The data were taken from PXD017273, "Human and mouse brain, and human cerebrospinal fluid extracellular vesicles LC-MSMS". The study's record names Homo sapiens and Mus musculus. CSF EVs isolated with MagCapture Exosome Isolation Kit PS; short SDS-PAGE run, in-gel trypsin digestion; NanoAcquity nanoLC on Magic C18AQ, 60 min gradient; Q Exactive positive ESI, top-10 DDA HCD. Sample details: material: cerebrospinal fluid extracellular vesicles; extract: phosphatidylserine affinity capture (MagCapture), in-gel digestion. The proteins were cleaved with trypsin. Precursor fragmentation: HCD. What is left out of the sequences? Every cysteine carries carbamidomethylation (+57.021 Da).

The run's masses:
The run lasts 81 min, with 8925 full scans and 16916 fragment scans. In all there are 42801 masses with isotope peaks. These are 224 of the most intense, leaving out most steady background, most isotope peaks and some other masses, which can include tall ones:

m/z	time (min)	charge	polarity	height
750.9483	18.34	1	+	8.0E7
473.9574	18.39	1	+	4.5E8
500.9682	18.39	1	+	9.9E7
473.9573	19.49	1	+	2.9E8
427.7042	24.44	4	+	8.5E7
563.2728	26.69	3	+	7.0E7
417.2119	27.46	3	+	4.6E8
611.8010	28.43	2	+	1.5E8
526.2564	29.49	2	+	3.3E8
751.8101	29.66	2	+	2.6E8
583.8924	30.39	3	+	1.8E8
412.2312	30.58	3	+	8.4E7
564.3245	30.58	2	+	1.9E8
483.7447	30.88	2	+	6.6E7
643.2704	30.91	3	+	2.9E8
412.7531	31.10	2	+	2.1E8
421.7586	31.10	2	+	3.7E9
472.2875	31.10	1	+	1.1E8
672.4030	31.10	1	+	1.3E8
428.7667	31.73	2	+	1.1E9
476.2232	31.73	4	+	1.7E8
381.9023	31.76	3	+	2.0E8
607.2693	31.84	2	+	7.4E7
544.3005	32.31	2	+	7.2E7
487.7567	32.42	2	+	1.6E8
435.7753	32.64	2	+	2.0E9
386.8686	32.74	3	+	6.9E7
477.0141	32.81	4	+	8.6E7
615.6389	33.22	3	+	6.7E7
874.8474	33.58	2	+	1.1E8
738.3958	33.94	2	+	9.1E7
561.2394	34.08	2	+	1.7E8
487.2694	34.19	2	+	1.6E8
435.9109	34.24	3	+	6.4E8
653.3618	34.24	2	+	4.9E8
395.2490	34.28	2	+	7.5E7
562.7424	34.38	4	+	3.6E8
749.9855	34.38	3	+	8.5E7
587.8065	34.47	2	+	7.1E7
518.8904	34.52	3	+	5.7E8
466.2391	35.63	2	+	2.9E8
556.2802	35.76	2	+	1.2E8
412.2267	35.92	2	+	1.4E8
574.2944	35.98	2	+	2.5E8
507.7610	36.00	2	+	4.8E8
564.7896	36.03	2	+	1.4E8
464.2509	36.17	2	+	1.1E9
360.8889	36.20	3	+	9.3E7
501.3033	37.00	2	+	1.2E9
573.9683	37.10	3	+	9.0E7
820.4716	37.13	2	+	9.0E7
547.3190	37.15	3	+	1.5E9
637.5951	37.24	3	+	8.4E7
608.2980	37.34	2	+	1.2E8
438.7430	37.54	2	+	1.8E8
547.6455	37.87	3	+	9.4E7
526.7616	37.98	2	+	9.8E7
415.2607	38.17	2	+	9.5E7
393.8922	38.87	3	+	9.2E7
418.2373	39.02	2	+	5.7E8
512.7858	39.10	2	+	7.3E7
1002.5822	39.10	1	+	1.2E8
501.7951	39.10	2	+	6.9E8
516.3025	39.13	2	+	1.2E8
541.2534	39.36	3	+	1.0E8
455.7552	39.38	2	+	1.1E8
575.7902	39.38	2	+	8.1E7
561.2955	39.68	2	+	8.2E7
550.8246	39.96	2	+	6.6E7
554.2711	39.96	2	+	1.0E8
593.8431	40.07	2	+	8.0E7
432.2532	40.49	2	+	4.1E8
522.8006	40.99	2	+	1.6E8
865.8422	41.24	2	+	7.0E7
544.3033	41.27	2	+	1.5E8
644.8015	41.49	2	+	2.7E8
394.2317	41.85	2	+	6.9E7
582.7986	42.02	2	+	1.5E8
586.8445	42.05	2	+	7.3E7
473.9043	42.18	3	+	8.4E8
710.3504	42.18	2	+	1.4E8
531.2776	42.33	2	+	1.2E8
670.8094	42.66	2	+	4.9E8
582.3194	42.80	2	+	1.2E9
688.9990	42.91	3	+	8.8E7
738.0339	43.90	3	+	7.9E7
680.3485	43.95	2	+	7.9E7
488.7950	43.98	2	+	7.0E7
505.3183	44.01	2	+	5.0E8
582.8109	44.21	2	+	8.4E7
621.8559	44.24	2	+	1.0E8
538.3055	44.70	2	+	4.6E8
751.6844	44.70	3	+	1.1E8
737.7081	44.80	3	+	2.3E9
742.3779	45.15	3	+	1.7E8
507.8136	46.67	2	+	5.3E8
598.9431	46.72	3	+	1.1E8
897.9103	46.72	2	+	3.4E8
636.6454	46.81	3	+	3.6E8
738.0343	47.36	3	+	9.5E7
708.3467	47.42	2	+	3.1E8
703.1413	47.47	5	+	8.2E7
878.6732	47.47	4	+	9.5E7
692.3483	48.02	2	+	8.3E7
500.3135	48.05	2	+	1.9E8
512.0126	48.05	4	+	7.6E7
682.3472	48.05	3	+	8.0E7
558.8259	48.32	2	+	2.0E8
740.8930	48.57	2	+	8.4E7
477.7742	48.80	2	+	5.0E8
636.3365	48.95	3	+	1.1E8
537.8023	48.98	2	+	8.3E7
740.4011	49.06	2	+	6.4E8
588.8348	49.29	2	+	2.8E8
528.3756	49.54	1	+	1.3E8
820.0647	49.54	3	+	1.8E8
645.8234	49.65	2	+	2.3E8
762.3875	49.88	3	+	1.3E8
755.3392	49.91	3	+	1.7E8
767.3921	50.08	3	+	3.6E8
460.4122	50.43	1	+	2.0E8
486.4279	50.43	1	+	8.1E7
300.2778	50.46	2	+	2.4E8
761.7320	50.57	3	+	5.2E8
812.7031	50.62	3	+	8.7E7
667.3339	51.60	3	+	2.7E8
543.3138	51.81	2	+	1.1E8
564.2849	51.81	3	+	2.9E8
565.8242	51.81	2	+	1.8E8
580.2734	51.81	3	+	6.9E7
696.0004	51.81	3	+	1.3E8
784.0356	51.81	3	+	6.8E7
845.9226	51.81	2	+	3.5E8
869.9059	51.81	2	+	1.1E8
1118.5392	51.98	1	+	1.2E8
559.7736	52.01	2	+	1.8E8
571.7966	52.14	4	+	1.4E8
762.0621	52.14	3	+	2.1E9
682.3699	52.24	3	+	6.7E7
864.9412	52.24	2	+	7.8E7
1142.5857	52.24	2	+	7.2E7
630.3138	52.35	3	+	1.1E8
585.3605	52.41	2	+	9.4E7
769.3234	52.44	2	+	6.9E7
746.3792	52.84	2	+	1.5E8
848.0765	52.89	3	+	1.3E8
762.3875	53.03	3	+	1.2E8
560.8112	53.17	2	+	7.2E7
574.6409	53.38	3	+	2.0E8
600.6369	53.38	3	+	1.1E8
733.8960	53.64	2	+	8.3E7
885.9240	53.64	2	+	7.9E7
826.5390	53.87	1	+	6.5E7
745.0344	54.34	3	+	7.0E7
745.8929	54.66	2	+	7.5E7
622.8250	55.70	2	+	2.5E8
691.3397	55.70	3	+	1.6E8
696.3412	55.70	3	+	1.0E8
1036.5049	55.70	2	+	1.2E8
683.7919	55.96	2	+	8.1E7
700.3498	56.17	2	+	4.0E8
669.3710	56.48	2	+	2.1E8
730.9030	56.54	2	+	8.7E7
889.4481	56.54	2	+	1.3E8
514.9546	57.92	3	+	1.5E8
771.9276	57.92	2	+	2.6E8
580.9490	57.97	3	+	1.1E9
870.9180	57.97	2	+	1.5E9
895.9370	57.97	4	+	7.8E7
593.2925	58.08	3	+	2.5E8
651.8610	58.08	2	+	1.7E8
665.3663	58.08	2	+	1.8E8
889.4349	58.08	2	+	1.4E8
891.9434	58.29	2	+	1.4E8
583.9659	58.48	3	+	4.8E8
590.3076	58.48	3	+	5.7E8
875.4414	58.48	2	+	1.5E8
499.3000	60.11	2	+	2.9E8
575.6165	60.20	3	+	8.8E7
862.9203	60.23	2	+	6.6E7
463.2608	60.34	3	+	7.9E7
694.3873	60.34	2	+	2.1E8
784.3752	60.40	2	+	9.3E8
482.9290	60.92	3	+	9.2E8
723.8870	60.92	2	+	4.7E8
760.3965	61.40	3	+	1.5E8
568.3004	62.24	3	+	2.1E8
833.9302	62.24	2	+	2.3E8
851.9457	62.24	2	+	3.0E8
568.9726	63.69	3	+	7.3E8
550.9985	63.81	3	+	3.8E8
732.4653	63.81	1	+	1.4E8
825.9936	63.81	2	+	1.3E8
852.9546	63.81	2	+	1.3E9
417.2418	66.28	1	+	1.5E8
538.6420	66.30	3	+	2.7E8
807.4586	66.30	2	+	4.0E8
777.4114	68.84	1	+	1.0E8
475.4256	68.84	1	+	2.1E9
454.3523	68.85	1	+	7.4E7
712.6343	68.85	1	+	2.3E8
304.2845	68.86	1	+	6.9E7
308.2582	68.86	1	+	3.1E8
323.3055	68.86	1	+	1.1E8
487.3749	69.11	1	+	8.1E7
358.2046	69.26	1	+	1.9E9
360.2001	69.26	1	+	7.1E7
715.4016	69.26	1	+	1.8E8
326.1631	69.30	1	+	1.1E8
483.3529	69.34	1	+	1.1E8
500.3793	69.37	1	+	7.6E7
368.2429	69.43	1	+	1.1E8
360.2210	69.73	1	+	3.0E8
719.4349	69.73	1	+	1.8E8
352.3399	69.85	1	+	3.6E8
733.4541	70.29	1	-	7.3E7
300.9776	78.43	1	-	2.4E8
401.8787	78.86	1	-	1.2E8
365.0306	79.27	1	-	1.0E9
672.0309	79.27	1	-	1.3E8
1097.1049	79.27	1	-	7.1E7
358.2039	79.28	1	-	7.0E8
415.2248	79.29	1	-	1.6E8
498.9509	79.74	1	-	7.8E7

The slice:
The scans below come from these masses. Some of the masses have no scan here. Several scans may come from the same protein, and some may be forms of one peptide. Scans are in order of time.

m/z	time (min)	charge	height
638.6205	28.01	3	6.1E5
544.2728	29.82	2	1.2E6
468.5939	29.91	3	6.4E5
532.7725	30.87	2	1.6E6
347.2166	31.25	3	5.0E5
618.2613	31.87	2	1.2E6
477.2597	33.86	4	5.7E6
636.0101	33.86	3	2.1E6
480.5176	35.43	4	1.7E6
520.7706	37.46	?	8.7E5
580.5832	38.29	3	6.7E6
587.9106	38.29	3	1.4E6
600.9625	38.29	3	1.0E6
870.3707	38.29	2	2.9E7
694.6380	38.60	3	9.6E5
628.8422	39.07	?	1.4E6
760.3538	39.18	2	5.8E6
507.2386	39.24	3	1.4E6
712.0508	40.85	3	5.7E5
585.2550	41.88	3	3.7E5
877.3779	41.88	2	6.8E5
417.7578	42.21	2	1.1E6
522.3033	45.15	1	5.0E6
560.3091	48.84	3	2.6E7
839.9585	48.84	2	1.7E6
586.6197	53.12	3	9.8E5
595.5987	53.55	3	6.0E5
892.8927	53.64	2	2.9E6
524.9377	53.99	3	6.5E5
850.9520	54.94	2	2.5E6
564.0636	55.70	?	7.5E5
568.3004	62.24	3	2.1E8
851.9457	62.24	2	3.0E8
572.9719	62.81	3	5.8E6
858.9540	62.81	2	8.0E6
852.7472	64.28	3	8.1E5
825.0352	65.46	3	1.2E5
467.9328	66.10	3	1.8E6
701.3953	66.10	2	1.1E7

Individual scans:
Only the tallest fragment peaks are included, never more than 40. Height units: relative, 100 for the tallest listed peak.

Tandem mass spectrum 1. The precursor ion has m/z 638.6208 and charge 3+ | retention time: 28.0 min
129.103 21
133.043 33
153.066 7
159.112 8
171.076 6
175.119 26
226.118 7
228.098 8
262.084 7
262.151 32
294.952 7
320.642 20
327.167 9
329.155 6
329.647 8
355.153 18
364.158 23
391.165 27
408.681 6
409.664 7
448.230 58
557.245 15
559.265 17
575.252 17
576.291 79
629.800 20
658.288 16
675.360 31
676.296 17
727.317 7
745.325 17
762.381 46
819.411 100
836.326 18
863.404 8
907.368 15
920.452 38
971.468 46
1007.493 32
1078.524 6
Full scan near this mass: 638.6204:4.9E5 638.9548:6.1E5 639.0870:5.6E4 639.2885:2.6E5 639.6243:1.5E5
Rank 1: KM[Oxidation]DPSTCASTGSVQWSR (prob. 99%)
Fragment annotation:
imm C(cam)	133.043
y1	175.119
TC internal	262.084
y2	262.151
b3-CH4SO	327.167
b6-H2O^2	329.647
b3	391.165
b7-H2O^2	409.664
y3	448.230
b5-H2O	557.245
y4-NH3	559.265
b5	575.252
y4	576.291
b6-H2O	658.288
y5	675.360
b6	676.296
y6	762.381
y7	819.411
b7	836.326
b8	907.368
y8	920.452
y9	1007.493
y10	1078.524

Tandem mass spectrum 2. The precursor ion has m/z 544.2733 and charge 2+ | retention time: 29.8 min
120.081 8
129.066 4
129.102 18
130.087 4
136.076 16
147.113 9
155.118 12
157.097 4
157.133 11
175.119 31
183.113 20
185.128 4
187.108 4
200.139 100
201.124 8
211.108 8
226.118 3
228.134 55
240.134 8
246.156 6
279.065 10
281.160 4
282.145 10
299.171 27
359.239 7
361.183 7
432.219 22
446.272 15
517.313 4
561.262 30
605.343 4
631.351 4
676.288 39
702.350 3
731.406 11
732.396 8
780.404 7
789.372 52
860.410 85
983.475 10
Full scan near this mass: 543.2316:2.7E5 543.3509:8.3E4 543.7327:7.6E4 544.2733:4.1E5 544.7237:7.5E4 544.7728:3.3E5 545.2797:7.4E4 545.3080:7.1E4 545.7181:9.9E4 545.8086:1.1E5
Rank 1: NLALDEAGQ[Deamidated]R (prob. 98%)
Fragment annotation:
AG internal	129.066
LA-CO internal	157.133
y1	175.119
LA internal	185.128
a2	200.139
b2-NH3	211.108
b2	228.134
b3-H2O	281.160
b3-NH3	282.145
b3	299.171
y3	361.183
y4	432.219
y5	561.262
y6	676.288
y7	789.372
y8	860.410

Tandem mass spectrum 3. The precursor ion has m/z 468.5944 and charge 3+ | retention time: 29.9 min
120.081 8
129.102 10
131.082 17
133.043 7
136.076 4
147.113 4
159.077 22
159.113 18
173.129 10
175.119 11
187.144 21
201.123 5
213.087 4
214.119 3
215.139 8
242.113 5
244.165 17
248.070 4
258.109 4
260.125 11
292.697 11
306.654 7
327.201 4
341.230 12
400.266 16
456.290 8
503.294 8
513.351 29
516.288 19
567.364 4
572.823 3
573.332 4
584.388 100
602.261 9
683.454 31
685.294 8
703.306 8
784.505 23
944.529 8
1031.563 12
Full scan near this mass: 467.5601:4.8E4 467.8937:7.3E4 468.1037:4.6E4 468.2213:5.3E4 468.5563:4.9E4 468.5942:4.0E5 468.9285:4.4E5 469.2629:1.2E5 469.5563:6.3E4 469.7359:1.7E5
Rank 1: TGTLSCTVALRPK (prob. 99%)
Fragment annotation:
y1-H2O	129.102
a2	131.082
imm C(cam)	133.043
y1	147.113
b2	159.077
LS-CO internal	173.129
TL-CO internal	187.144
LS internal	201.123
TL internal	215.139
b3-H2O	242.113
y2	244.165
SC internal	248.070
b3	260.125
y5^2	292.697
ALR internal	341.230
y3	400.266
y4	513.351
y9^2	516.288
y5-NH3	567.364
y10^2	572.823
y5	584.388
b6-H2O	602.261
y6	683.454
b7-H2O	703.306
y7	784.505
y8	944.529
y9	1031.563

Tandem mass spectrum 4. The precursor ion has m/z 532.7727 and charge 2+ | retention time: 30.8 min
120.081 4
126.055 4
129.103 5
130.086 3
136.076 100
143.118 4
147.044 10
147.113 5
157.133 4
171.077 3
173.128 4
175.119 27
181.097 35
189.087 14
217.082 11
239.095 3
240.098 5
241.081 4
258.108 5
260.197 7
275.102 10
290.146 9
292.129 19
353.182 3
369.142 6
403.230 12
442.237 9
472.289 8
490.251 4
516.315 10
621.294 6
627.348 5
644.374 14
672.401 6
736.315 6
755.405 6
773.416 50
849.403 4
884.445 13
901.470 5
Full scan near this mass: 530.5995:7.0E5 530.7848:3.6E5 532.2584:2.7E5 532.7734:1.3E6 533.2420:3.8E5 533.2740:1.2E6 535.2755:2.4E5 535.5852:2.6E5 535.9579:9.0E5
Rank 1: YQEQLLDR (prob. 99%)
Fragment annotation:
imm Y	136.076
y1	175.119
QE-H2O internal	240.098
QE internal	258.108
b2-NH3	275.102
y2	290.146
b2	292.129
y3	403.230
y7-H2O^2	442.237
y4	516.315
y5-NH3	627.348
y5	644.374
y6-H2O	755.405
y6	773.416
y7-NH3	884.445
y7	901.470

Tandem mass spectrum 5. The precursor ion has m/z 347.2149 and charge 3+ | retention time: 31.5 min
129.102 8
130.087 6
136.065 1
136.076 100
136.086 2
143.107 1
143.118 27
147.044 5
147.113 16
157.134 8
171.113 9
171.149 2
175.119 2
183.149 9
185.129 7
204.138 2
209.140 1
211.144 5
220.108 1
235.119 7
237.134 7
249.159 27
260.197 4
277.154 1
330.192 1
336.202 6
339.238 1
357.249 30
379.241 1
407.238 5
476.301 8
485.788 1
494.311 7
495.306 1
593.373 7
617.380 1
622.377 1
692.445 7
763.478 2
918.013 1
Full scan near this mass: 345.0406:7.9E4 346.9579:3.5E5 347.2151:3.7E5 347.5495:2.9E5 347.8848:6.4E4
Rank 1: YLAVVHPIK (prob. 99%)
Fragment annotation:
y1-H2O	129.102
y1-NH3	130.087
imm Y	136.076
AV-CO internal	143.118
y1	147.113
LA-CO internal	157.134
AV internal	171.113
PI-CO internal	183.149
LA internal	185.129
VH-CO internal	209.140
PI internal	211.144
HP internal	235.119
VH internal	237.134
a2	249.159
y2	260.197
b2	277.154
VVH internal	336.202
y3-H2O	339.238
y3	357.249
AVVH internal	407.238
y4-H2O	476.301
y4	494.311
y5	593.373
y6	692.445
y7	763.478

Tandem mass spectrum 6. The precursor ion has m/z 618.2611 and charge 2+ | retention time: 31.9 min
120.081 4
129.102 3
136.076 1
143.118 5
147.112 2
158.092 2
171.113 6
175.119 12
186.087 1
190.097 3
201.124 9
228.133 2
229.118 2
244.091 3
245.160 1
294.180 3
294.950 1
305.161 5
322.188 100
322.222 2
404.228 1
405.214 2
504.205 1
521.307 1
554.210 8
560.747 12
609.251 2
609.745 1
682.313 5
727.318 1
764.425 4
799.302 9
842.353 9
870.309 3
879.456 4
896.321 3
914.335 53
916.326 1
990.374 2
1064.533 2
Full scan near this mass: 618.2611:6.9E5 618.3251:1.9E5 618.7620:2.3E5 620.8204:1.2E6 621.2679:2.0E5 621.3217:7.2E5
Rank 1: DITSDTSGDFR, carrying a sodium ion in place of a proton (+21.982 Da) at an undetermined site (prob. 90%)
Fragment annotation:
imm F	120.081
y1-NH3	158.092
y1	175.119
a2	201.124
b2	229.118
y2-NH3	305.161
y2	322.188
y9^2	504.205
b5	554.210
y10^2	560.747
prec-H2O^2	609.251
prec-NH3^2	609.745
y6	682.313
b8	799.302
b9-H2O	896.321
b9	914.335
y9-NH3	990.374

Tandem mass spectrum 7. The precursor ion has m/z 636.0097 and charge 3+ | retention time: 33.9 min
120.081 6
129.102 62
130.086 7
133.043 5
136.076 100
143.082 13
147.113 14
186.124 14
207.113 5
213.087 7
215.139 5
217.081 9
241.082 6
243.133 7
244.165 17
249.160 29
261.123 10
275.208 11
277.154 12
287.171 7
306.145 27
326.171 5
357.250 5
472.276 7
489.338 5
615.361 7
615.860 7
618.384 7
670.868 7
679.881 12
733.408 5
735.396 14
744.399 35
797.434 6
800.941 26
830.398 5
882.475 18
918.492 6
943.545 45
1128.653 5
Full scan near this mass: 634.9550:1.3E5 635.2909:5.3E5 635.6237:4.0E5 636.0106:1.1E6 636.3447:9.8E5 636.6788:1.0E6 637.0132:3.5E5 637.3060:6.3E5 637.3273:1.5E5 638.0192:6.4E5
Rank 1: AAYLQ[Deamidated]ETGKPLDETLKK (prob. 99%)
Fragment annotation:
y1-H2O	129.102
y1-NH3	130.086
imm Y	136.076
b2	143.082
y1	147.113
GK internal	186.124
TL internal	215.139
LQ[Deamidated] internal	243.133
YL-CO internal	249.160
y2	275.208
YL internal	277.154
TGK internal	287.171
b3	306.145
PLD internal	326.171
y8^2	472.276
y4	489.338
y11^2	615.361
y11^2 13C	615.860
y5	618.384
y12-H2O^2	670.868
y12^2	679.881
y6	733.408
y13-H2O^2	735.396
y13^2	744.399
y14^2	800.941
y15^2	882.475
y8	943.545
y10	1128.653

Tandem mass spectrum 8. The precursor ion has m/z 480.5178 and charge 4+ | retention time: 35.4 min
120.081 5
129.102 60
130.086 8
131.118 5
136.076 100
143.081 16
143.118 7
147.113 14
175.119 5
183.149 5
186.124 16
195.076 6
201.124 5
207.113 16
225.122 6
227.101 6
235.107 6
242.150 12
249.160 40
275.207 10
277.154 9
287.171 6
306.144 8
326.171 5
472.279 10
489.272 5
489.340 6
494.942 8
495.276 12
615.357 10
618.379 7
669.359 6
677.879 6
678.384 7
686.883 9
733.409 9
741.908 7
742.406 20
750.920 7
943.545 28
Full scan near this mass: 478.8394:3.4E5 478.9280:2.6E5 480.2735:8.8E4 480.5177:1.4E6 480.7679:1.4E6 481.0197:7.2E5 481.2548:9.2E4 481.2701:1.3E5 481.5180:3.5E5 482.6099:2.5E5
Against scan 7, this peptide measures about 13.03 Da heavier. Recurring here: that scan's y1, y2, y4, y5, y6, y8, y8^2 and y11^2. Shifted by that mass, divided by the ion's charge: scan 7's y13^2 to 750.920.
Rank 1: AAYLQE[Methyl]TGKPLDETLKK (prob. 90%)
Fragment annotation:
y1-H2O	129.102
y1-NH3	130.086
imm Y	136.076
b2	143.081
y1	147.113
GK internal	186.124
AY-CO internal	207.113
AY internal	235.107
LQ internal	242.150
YL-CO internal	249.160
y2	275.207
YL internal	277.154
TGK internal	287.171
b3	306.144
PLD internal	326.171
y8^2	472.279
y4	489.340
y11^2	615.357
y5	618.379
y12-H2O^2	677.879
y12-H2O^2 13C	678.384
y12^2	686.883
y6	733.409
y13-H2O^2	741.908
y13-NH3^2	742.406
y13^2	750.920
y8	943.545

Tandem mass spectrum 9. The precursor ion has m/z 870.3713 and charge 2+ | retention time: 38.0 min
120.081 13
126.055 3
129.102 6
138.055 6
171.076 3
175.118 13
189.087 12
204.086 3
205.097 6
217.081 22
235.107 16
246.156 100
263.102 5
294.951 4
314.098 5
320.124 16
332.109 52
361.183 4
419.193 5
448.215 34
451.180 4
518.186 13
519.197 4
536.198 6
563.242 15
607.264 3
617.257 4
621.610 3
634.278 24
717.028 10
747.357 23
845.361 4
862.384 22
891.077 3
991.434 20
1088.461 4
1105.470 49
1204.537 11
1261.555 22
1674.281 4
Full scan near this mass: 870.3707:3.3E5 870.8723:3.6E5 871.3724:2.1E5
Rank 1: SEDFGVNEDLADSDAR (prob. 99%)
Fragment annotation:
imm F	120.081
y1	175.118
a2	189.087
FG internal	205.097
b2	217.081
DF-CO internal	235.107
y2	246.156
DF internal	263.102
b3-H2O	314.098
DFG internal	320.124
b3	332.109
y3	361.183
DFGV internal	419.193
y4	448.215
b5-H2O	518.186
b5	536.198
y5	563.242
b6-H2O	617.257
y6	634.278
y7	747.357
y8-NH3	845.361
y8	862.384
y9	991.434
b10-H2O	1088.461
y10	1105.470
y11	1204.537
y12	1261.555

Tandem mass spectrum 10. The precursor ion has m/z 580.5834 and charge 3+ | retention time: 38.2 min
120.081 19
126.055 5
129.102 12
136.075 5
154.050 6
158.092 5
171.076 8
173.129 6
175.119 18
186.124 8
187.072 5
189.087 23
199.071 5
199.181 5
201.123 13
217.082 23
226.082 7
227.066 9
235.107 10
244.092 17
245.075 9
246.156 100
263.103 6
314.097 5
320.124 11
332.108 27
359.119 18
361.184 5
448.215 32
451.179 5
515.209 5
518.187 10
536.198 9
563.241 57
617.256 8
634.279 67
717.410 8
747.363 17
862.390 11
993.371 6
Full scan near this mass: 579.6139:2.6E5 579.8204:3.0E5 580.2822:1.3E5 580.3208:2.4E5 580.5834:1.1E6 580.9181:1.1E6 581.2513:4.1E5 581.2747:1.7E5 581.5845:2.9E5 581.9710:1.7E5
Same neutral mass as scan 9, in a different charge state and at about the same time. Shared peaks include that scan's y1, y2, y3, y4, y5, y6, y7 and y8.
Rank 1: SEDFGVNEDLADSDAR (prob. 99%)
Fragment annotation:
imm F	120.081
y1-NH3	158.092
y1	175.119
AD internal	187.072
a2	189.087
b2-H2O	199.071
b2	217.082
NE-H2O internal	226.082
ED-H2O internal	227.066
DF-CO internal	235.107
NE internal	244.092
ED internal	245.075
y2	246.156
DF internal	263.103
b3-H2O	314.097
DFG internal	320.124
b3	332.108
NED internal	359.119
y3	361.184
y4	448.215
b5-H2O	518.187
b5	536.198
y5	563.241
b6-H2O	617.256
y6	634.279
y7	747.363
y8	862.390
b9	993.371

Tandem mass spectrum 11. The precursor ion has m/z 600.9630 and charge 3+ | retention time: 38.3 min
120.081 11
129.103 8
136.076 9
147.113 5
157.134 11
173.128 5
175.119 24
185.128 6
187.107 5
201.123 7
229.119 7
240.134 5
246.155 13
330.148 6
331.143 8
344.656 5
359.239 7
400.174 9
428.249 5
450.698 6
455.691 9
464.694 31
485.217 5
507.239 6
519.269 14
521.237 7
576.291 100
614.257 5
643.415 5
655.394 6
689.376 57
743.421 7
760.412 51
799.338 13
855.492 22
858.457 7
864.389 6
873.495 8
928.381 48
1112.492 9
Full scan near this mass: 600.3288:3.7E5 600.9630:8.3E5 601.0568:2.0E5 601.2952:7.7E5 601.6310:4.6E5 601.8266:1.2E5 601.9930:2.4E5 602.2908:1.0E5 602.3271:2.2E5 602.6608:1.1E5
Rank 1: M[Oxidation]TVHEGQELALGCLAR (prob. 99%)
Fragment annotation:
LA-CO internal	157.134
TV-CO internal	173.128
y1	175.119
LA internal	185.128
TV internal	201.123
y2	246.155
b3-H2O	330.148
LGC internal	331.143
y3	359.239
b7^2	400.174
b8-H2O^2	455.691
b8^2	464.694
b4	485.217
y4	519.269
b9^2	521.237
y5	576.291
b5	614.257
y6	689.376
y7	760.412
b7	799.338
y8	873.495
b8	928.381
b10	1112.492

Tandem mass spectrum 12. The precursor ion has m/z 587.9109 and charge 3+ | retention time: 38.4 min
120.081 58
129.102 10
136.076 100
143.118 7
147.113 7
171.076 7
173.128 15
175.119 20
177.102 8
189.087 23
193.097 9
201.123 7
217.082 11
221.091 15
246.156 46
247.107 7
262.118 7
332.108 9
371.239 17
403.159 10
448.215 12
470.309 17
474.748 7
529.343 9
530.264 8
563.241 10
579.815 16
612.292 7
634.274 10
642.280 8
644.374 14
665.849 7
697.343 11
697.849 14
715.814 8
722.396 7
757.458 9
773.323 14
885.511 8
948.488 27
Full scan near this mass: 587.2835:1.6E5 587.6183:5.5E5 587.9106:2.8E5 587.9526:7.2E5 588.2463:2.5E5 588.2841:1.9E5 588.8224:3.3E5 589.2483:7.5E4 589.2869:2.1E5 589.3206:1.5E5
Compared with scan 10, this peptide measures about 21.98 Da heavier. Shared peaks include scan 10's b2, b3, y1, y2, y4, y5 and y6.
Rank 1: SEDFGVNEDLADSDAR plus a sodium ion in place of a proton (+21.982 Da), site not determined (prob. 90%)
Fragment annotation:
imm F	120.081
y1	175.119
a2	189.087
b2	217.082
y2	246.156
b3	332.108
y4	448.215
y5	563.241
y6	634.274
y12^2	642.280
y13^2	715.814
y14^2	773.323

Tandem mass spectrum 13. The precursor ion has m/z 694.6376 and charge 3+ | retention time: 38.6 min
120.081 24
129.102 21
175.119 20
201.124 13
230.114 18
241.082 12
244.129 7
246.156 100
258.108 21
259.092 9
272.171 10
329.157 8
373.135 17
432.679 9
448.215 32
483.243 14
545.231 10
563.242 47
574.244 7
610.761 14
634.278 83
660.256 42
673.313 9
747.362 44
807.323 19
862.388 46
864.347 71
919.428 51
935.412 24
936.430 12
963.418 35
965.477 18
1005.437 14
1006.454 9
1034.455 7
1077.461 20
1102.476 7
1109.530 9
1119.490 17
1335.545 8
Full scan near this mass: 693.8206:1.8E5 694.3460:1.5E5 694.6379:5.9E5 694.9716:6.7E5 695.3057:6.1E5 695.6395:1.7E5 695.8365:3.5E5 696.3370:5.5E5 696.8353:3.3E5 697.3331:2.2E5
Against scan 10, this peptide measures about 342.16 Da heavier. Recurring here: scan 10's y1, y2, y4, y5, y6, y7 and y8. Moved by the same mass: that scan's b9 to 1335.545 (b12 here).
Rank 1: GDRSEDFGVNE[Methyl]DLADSDAR (prob. 90%)
Fragment annotation:
imm F	120.081
y1	175.119
NE[Methyl]-CO internal	230.114
E[Methyl]D-H2O internal	241.082
y2	246.156
NE[Methyl] internal	258.108
E[Methyl]D internal	259.092
b3	329.157
NE[Methyl]D internal	373.135
b8^2	432.679
y4	448.215
b5	545.231
y5	563.242
b11^2	610.761
y6	634.278
b6	660.256
y7	747.362
b7	807.323
y8	862.388
b8	864.347
b9	963.418
b10	1077.461
y10	1119.490
b12	1335.545

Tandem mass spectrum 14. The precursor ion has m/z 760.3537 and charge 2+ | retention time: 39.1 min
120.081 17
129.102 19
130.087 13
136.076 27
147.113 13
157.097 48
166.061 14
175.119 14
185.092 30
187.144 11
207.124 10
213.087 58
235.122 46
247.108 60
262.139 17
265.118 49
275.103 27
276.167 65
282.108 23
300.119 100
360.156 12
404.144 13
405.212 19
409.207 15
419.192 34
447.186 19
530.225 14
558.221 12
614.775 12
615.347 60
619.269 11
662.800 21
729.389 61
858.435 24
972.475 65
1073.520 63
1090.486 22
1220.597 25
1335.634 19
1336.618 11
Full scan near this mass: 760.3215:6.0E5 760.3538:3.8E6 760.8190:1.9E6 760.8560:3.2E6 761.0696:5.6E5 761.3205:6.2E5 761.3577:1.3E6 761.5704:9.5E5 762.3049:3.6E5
Rank 1: SPDFTNENPLETR (prob. 99%)
Fragment annotation:
imm F	120.081
a2	157.097
y1	175.119
b2	185.092
PD internal	213.087
y2	276.167
b3-H2O	282.108
b3	300.119
PDF internal	360.156
y3	405.212
a4	419.192
b4	447.186
b5-H2O	530.225
y5	615.347
y6	729.389
y7	858.435
y8	972.475
y9	1073.520
y10	1220.597

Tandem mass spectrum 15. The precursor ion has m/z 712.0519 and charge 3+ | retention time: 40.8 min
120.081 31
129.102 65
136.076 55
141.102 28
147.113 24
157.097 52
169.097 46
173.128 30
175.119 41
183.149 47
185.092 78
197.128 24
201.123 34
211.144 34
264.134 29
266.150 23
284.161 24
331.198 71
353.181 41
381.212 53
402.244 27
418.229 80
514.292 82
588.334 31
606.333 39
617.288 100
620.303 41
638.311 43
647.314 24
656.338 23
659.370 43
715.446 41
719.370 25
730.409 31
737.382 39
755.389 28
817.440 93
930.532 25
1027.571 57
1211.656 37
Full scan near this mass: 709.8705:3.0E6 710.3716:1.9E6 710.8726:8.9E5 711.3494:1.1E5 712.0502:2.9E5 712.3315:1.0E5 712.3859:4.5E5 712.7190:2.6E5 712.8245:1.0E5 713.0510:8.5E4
Rank 1: PSPVSSTVPAPSPLSAAAVSPSK (prob. 99%)
Fragment annotation:
y1-H2O	129.102
PA-CO internal	141.102
y1	147.113
a2	157.097
PA internal	169.097
TV-CO internal	173.128
PL-CO internal	183.149
b2	185.092
PV internal	197.128
TV internal	201.123
PL internal	211.144
b3-H2O	264.134
PAP internal	266.150
SPV internal	284.161
y3	331.198
PAPS internal	353.181
b4	381.212
y4	418.229
y11^2	514.292
y6	588.334
y13^2	606.333
b7-H2O	638.311
y7	659.370
y8	730.409
b8-H2O	737.382
b8	755.389
y9	817.440
y10	930.532
y11	1027.571
y13	1211.656

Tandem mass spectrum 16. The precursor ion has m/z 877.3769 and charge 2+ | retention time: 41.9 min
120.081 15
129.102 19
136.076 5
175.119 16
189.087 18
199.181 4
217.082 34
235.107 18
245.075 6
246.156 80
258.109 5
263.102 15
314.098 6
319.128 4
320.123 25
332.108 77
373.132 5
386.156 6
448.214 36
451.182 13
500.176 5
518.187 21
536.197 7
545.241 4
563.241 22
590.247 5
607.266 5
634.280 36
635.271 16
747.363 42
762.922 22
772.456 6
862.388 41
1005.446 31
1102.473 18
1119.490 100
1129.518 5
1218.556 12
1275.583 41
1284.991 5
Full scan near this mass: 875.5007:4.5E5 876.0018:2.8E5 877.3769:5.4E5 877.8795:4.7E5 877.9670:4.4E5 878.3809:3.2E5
Against scan 10, the neutral mass is about 14.01 Da heavier. Shared peaks include that scan's b5, y1, y2, y4, y5, y6, y7 and y8.
Rank 1: SEDFGVNE[Methyl]DLADSDAR (prob. 90%)
Fragment annotation:
imm F	120.081
y1	175.119
a2	189.087
b2	217.082
DF-CO internal	235.107
ED internal	245.075
y2	246.156
NE[Methyl] internal	258.109
DF internal	263.102
b3-H2O	314.098
DFG internal	320.123
b3	332.108
NE[Methyl]D internal	373.132
y4	448.214
b5-H2O	518.187
b5	536.197
y5	563.241
y6	634.280
b6	635.271
y7	747.363
y8	862.388
y9	1005.446
b10-H2O	1102.473
y10	1119.490
y11	1218.556
y12	1275.583

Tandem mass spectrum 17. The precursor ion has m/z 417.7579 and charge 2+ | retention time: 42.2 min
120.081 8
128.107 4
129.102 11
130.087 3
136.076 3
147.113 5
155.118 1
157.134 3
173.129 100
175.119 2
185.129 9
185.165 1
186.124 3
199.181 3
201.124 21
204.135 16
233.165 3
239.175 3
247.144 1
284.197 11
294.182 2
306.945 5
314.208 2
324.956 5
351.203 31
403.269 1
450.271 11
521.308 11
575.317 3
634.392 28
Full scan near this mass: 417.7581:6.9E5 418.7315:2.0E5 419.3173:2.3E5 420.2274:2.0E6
Rank 1: TVLAVFGK (prob. 99%)
Fragment annotation:
imm F	120.081
y1-H2O	129.102
y1-NH3	130.087
y1	147.113
LA-CO internal	157.134
a2	173.129
LA internal	185.129
y2-H2O	186.124
b2	201.124
y2	204.135
VF internal	247.144
VLA internal	284.197
b3	314.208
y3	351.203
y4	450.271
y5	521.308
y6	634.392

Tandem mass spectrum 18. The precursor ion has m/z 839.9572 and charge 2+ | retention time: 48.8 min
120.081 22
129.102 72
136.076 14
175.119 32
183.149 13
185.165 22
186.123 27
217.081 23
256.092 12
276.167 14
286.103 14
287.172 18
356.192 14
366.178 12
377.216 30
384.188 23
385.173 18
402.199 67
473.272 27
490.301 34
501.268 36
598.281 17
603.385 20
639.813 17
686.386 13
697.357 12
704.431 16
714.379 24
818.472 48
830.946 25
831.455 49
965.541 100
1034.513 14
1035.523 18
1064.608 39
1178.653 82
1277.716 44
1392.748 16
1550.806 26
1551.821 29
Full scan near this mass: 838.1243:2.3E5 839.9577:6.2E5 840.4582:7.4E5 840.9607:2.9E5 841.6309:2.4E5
Rank 1: KGTDVNVFNTILTTR (prob. 99%)
Fragment annotation:
imm F	120.081
y1	175.119
b2	186.123
TD internal	217.081
y2	276.167
b3	287.172
y3	377.216
b4-H2O	384.188
b4-NH3	385.173
b4	402.199
y4-NH3	473.272
y4	490.301
b5	501.268
b6-NH3	598.281
y5	603.385
a7	686.386
b7-NH3	697.357
y6	704.431
b7	714.379
y7	818.472
prec-H2O^2	830.946
prec-NH3^2	831.455
y8	965.541
y9	1064.608
y10	1178.653
y11	1277.716
y12	1392.748
y14	1550.806
y14 13C	1551.821

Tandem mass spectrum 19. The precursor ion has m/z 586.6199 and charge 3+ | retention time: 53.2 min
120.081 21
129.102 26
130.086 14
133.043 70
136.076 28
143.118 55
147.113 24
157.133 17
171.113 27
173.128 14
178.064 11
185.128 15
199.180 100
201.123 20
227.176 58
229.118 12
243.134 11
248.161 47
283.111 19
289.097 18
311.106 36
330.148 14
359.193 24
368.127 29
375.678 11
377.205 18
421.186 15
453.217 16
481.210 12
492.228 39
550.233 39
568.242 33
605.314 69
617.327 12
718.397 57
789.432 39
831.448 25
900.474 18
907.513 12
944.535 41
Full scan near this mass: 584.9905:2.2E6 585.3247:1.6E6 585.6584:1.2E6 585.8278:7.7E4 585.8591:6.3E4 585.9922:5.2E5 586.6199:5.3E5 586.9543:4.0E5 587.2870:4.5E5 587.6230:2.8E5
Rank 1: M[Oxidation]YGISLCQAILDETK (prob. 99%)
Fragment annotation:
y1-H2O	129.102
y1-NH3	130.086
imm C(cam)	133.043
imm Y	136.076
GI-CO internal	143.118
y1	147.113
AI-CO internal	157.133
GI internal	171.113
IS-CO internal	173.128
AI internal	185.128
IL-CO internal	199.180
IS internal	201.123
IL internal	227.176
LD internal	229.118
y2	248.161
a2	283.111
CQ internal	289.097
b2	311.106
y3-H2O	359.193
b3	368.127
y3	377.205
a4	453.217
b4	481.210
y4	492.228
b5-H2O	550.233
b5	568.242
y5	605.314
b6-CH4SO	617.327
y6	718.397
y7	789.432
y8-NH3	900.474

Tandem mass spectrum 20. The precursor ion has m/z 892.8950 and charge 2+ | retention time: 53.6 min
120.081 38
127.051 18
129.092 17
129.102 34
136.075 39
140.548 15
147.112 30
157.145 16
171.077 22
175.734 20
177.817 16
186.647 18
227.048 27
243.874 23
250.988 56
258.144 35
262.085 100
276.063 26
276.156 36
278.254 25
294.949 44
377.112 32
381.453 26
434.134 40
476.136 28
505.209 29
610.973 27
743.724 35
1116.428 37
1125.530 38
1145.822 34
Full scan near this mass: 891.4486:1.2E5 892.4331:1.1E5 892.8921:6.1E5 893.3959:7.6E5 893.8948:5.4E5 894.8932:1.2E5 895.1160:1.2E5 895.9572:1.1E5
Rank 1: TCDGVQCAFEELVEK (prob. 90%)
Fragment annotation:
imm F	120.081
y1-H2O	129.102
y1	147.112
y2-H2O	258.144
b2	262.085
y2	276.156
b3	377.112
b4	434.134

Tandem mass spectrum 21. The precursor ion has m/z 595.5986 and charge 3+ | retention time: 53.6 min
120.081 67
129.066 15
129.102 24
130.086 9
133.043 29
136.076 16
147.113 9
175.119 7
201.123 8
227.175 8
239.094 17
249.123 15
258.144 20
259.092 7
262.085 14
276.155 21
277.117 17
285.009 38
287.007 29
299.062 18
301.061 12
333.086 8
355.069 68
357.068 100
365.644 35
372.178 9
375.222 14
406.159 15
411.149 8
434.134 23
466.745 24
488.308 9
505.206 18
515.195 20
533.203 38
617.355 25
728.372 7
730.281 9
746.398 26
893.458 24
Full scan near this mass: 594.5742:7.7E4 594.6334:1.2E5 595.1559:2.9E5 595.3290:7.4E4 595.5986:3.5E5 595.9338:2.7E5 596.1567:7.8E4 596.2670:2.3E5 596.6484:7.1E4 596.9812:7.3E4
Same neutral mass as scan 20, in a different charge state and at about the same time. The peaks in common include that scan's b2, b4, y1 and y2.
Rank 1: TCDGVQCAFEELVEK (prob. 99%)
Fragment annotation:
imm F	120.081
y1-H2O	129.102
y1-NH3	130.086
imm C(cam)	133.043
y1	147.113
y2-H2O	258.144
b2	262.085
y2	276.155
CDG internal	333.086
EEL internal	372.178
y3	375.222
FEE internal	406.159
b4	434.134
y4	488.308
a5	505.206
b5-H2O	515.195
b5	533.203
y5	617.355
y6-H2O	728.372
y6	746.398
y7	893.458

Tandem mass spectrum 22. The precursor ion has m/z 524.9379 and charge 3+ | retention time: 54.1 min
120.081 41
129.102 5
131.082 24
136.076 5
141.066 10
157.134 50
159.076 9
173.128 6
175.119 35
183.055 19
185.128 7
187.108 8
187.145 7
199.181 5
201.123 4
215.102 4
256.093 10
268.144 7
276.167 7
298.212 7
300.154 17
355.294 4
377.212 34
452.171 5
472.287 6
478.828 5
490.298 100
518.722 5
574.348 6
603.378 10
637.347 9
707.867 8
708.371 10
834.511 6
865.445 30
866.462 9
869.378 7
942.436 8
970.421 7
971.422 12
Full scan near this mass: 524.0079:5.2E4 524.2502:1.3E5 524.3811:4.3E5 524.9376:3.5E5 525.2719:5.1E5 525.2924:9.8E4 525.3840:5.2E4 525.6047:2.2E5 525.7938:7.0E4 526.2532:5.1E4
Relative to scan 18, the neutral mass is about 106.11 Da lighter. Shared peaks include that scan's y1, y2, y3, y4 and y5.
Rank 1: GTDVNVFNTILTTR and a sodium ion in place of a proton (+21.982 Da), position not fixed by the fragments (prob. 90%)
Fragment annotation:
imm F	120.081
a2	131.082
b2-H2O	141.066
b2	159.076
y1	175.119
y2	276.167
y3	377.212
TD[Cation:Na]VN internal	452.171
y4-H2O	472.287
y4	490.298
y5	603.378
y12^2	707.867
y12^2 13C	708.371
b8	869.378
b9	970.421

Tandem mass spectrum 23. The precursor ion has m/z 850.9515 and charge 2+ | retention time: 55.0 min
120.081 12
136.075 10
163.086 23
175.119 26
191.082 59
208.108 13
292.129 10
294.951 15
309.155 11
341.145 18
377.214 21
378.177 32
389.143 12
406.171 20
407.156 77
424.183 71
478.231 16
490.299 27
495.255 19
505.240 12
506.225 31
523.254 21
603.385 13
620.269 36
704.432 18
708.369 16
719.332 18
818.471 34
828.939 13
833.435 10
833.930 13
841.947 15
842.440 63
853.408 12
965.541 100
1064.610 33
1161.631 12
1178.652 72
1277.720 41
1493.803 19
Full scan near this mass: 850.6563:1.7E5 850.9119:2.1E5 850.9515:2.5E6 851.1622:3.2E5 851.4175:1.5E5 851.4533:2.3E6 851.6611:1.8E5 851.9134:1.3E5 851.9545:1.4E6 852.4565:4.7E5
Rank 1: no peptide assigned

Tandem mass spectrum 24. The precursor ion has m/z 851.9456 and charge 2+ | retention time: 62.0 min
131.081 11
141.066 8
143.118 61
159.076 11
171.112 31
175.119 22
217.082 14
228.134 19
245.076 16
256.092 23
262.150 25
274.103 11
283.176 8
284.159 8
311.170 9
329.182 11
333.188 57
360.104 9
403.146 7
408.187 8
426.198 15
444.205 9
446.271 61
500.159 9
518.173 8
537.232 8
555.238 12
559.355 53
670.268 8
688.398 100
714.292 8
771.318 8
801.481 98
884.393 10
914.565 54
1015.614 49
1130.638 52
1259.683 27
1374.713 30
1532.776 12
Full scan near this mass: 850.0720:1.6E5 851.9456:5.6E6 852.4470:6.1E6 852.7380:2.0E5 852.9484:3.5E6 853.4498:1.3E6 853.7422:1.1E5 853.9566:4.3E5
Rank 1: GLGTDEDTLIEILASR (prob. 99%)
Fragment annotation:
GT-CO internal	131.081
GT-H2O internal	141.066
a2	143.118
GT internal	159.076
b2	171.112
y1	175.119
TD internal	217.082
b3	228.134
DE internal	245.076
GTD-H2O internal	256.092
y2	262.150
GTD internal	274.103
b4-H2O	311.170
b4	329.182
y3	333.188
DED internal	360.104
GTDE internal	403.146
b5-H2O	426.198
b5	444.205
y4	446.271
b6-H2O	555.238
y5	559.355
b7-H2O	670.268
y6	688.398
b8-H2O	771.318
y7	801.481
b9-H2O	884.393
y8	914.565
y9	1015.614
y10	1130.638
y11	1259.683
y12	1374.713
y14	1532.776

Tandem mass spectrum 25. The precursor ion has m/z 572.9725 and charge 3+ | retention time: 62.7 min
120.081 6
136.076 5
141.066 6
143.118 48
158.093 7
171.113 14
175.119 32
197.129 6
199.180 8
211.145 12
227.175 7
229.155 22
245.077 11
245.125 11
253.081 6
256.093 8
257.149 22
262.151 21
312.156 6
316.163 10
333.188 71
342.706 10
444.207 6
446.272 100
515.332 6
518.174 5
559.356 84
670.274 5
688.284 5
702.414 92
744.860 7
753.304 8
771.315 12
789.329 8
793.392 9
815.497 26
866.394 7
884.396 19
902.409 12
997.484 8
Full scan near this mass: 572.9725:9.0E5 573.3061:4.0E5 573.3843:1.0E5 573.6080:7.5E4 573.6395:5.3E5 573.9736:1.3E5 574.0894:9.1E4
Relative to scan 24, this peptide measures about 14.02 Da heavier. Recurring here: scan 24's b2, b5, y1, y2, y3, y4 and y5. Shifted by that mass: scan 24's y6 to 702.414, y7 to 815.497.
Rank 1: GLGTDEDTLIE[Methyl]ILASR (prob. 90%)
Fragment annotation:
a2	143.118
y1-NH3	158.093
b2	171.113
y1	175.119
LI-CO internal	199.180
LI internal	227.175
IE[Methyl]-CO internal	229.155
DE internal	245.077
y2-NH3	245.125
IE[Methyl] internal	257.149
y2	262.151
y3-NH3	316.163
y3	333.188
y6-H2O^2	342.706
b5	444.207
y4	446.272
y5	559.356
b7-H2O	670.274
b7	688.284
y6	702.414
b8-H2O	771.315
b8	789.329
y7	815.497
b9-H2O	884.396
b9	902.409
b10-H2O	997.484

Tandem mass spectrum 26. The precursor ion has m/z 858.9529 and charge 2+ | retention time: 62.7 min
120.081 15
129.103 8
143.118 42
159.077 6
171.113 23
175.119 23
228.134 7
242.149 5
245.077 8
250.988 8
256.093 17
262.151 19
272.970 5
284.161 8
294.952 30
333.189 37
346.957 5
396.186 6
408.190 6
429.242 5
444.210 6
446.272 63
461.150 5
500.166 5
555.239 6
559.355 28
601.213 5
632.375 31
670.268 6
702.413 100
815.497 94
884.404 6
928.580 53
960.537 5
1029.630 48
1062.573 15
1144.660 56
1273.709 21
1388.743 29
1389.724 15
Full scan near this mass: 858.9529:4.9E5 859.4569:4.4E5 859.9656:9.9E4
Same neutral mass as scan 25, in a different charge state and at about the same time. The peaks in common include scan 25's b5, y1, y2, y3, y4, y5, y6 and y7.
Rank 1: GLGTDEDTLIE[Methyl]ILASR (prob. 90%)
Fragment annotation:
a2	143.118
GT internal	159.077
b2	171.113
y1	175.119
b3	228.134
DE internal	245.077
y2	262.151
y3	333.189
y4-NH3	429.242
b5	444.210
y4	446.272
TDED internal	461.150
b6-H2O	555.239
y5	559.355
b7-H2O	670.268
y6	702.413
y7	815.497
b9-H2O	884.404
y8	928.580
y9	1029.630
y10	1144.660
y11	1273.709
y12	1388.743

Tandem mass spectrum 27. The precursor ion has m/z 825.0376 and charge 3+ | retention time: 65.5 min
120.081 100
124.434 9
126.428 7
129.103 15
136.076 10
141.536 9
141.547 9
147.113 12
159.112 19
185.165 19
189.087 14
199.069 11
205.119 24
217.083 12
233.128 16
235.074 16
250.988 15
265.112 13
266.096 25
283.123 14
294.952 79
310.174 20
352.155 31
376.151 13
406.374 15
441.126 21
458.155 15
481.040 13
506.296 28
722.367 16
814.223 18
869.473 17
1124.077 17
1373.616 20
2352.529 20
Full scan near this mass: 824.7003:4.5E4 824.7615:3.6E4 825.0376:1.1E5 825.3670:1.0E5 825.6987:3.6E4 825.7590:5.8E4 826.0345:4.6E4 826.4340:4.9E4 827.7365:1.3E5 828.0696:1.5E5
Rank 1: unknown

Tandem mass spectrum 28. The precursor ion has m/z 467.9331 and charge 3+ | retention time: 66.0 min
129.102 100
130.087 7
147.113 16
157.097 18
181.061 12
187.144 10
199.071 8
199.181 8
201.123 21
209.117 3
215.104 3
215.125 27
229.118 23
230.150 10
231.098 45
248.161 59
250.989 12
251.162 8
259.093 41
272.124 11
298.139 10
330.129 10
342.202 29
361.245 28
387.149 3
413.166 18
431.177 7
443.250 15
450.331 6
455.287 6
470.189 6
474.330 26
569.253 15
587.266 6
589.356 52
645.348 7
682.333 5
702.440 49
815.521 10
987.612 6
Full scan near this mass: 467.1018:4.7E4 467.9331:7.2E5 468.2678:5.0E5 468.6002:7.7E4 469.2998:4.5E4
Rank 1: GVDE[Methyl]ATIIDILTK (prob. 90%)
Fragment annotation:
a2	129.102
y1-NH3	130.087
y1	147.113
b2	157.097
ID-CO internal	201.123
VD internal	215.104
ID internal	229.118
y2-H2O	230.150
DE[Methyl]-CO internal	231.098
y2	248.161
DE[Methyl] internal	259.093
b3	272.124
DE[Methyl]A internal	330.129
IID internal	342.202
y3	361.245
DE[Methyl]AT internal	431.177
TIID internal	443.250
IIDI internal	455.287
y4	474.330
b6-H2O	569.253
b6	587.266
y5	589.356
y6	702.440
y7	815.521
y9	987.612

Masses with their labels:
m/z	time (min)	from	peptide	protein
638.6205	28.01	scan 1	KM[Oxidation]DPSTCASTGSVQWSR	ADAM10
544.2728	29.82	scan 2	NLALDEAGQ[Deamidated]R	CYBRD1
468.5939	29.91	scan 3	TGTLSCTVALRPK	ENG
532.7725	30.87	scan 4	YQEQLLDR	CHMP6
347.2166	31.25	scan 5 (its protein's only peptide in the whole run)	YLAVVHPIK	SSTR2 (rests on one peptide)
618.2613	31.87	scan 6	DITSDTSGDFR and a sodium ion in place of a proton (+21.982 Da), position not fixed by the fragments	ANXA1
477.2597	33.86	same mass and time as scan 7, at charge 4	AAYLQ[Deamidated]ETGKPLDETLKK	ANXA1
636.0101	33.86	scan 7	AAYLQ[Deamidated]ETGKPLDETLKK	ANXA1
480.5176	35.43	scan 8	AAYLQE[Methyl]TGKPLDETLKK	ANXA1
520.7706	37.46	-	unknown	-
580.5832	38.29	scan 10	SEDFGVNEDLADSDAR	ANXA1
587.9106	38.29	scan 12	SEDFGVNEDLADSDAR, carrying a sodium ion in place of a proton (+21.982 Da) at an undetermined site	ANXA1
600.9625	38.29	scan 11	M[Oxidation]TVHEGQELALGCLAR	IGSF8
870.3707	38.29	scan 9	SEDFGVNEDLADSDAR	ANXA1
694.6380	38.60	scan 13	GDRSEDFGVNE[Methyl]DLADSDAR	ANXA1
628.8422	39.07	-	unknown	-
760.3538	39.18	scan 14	SPDFTNENPLETR	ATP1A1
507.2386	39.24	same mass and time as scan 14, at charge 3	SPDFTNENPLETR	ATP1A1
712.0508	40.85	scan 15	PSPVSSTVPAPSPLSAAAVSPSK	RTN4
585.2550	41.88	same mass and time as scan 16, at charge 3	SEDFGVNE[Methyl]DLADSDAR	ANXA1
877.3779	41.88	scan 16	SEDFGVNE[Methyl]DLADSDAR	ANXA1
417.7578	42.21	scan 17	TVLAVFGK	SLC22A8
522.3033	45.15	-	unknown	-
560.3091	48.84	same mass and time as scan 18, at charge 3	KGTDVNVFNTILTTR	ANXA1
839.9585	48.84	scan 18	KGTDVNVFNTILTTR	ANXA1
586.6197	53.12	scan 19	M[Oxidation]YGISLCQAILDETK	ANXA1
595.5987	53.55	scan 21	TCDGVQCAFEELVEK	RAB18
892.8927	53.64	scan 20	TCDGVQCAFEELVEK	RAB18
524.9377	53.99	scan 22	GTDVNVFNTILTTR + a sodium ion in place of a proton (+21.982 Da) (site open)	ANXA1
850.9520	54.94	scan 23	unknown	-
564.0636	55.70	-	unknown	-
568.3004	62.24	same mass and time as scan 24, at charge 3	GLGTDEDTLIEILASR	ANXA1
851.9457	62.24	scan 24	GLGTDEDTLIEILASR	ANXA1
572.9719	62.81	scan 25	GLGTDEDTLIE[Methyl]ILASR	ANXA1
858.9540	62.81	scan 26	GLGTDEDTLIE[Methyl]ILASR	ANXA1
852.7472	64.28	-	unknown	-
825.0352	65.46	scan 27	unknown	-
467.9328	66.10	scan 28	GVDE[Methyl]ATIIDILTK	ANXA1
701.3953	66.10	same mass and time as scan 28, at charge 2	GVDE[Methyl]ATIIDILTK	ANXA1

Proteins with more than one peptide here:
- Scans 6, 7, 8, 9, 10, 12, 13, 16, 18, 19, 22, 24, 25, 26 and 28: 9 peptides of Annexin A1 (ANXA1, P04083). These scans cover residues 59-71, 82-98, 129-144, 167-177, 186-204, 214-228 and 318-332 of its 346 residues.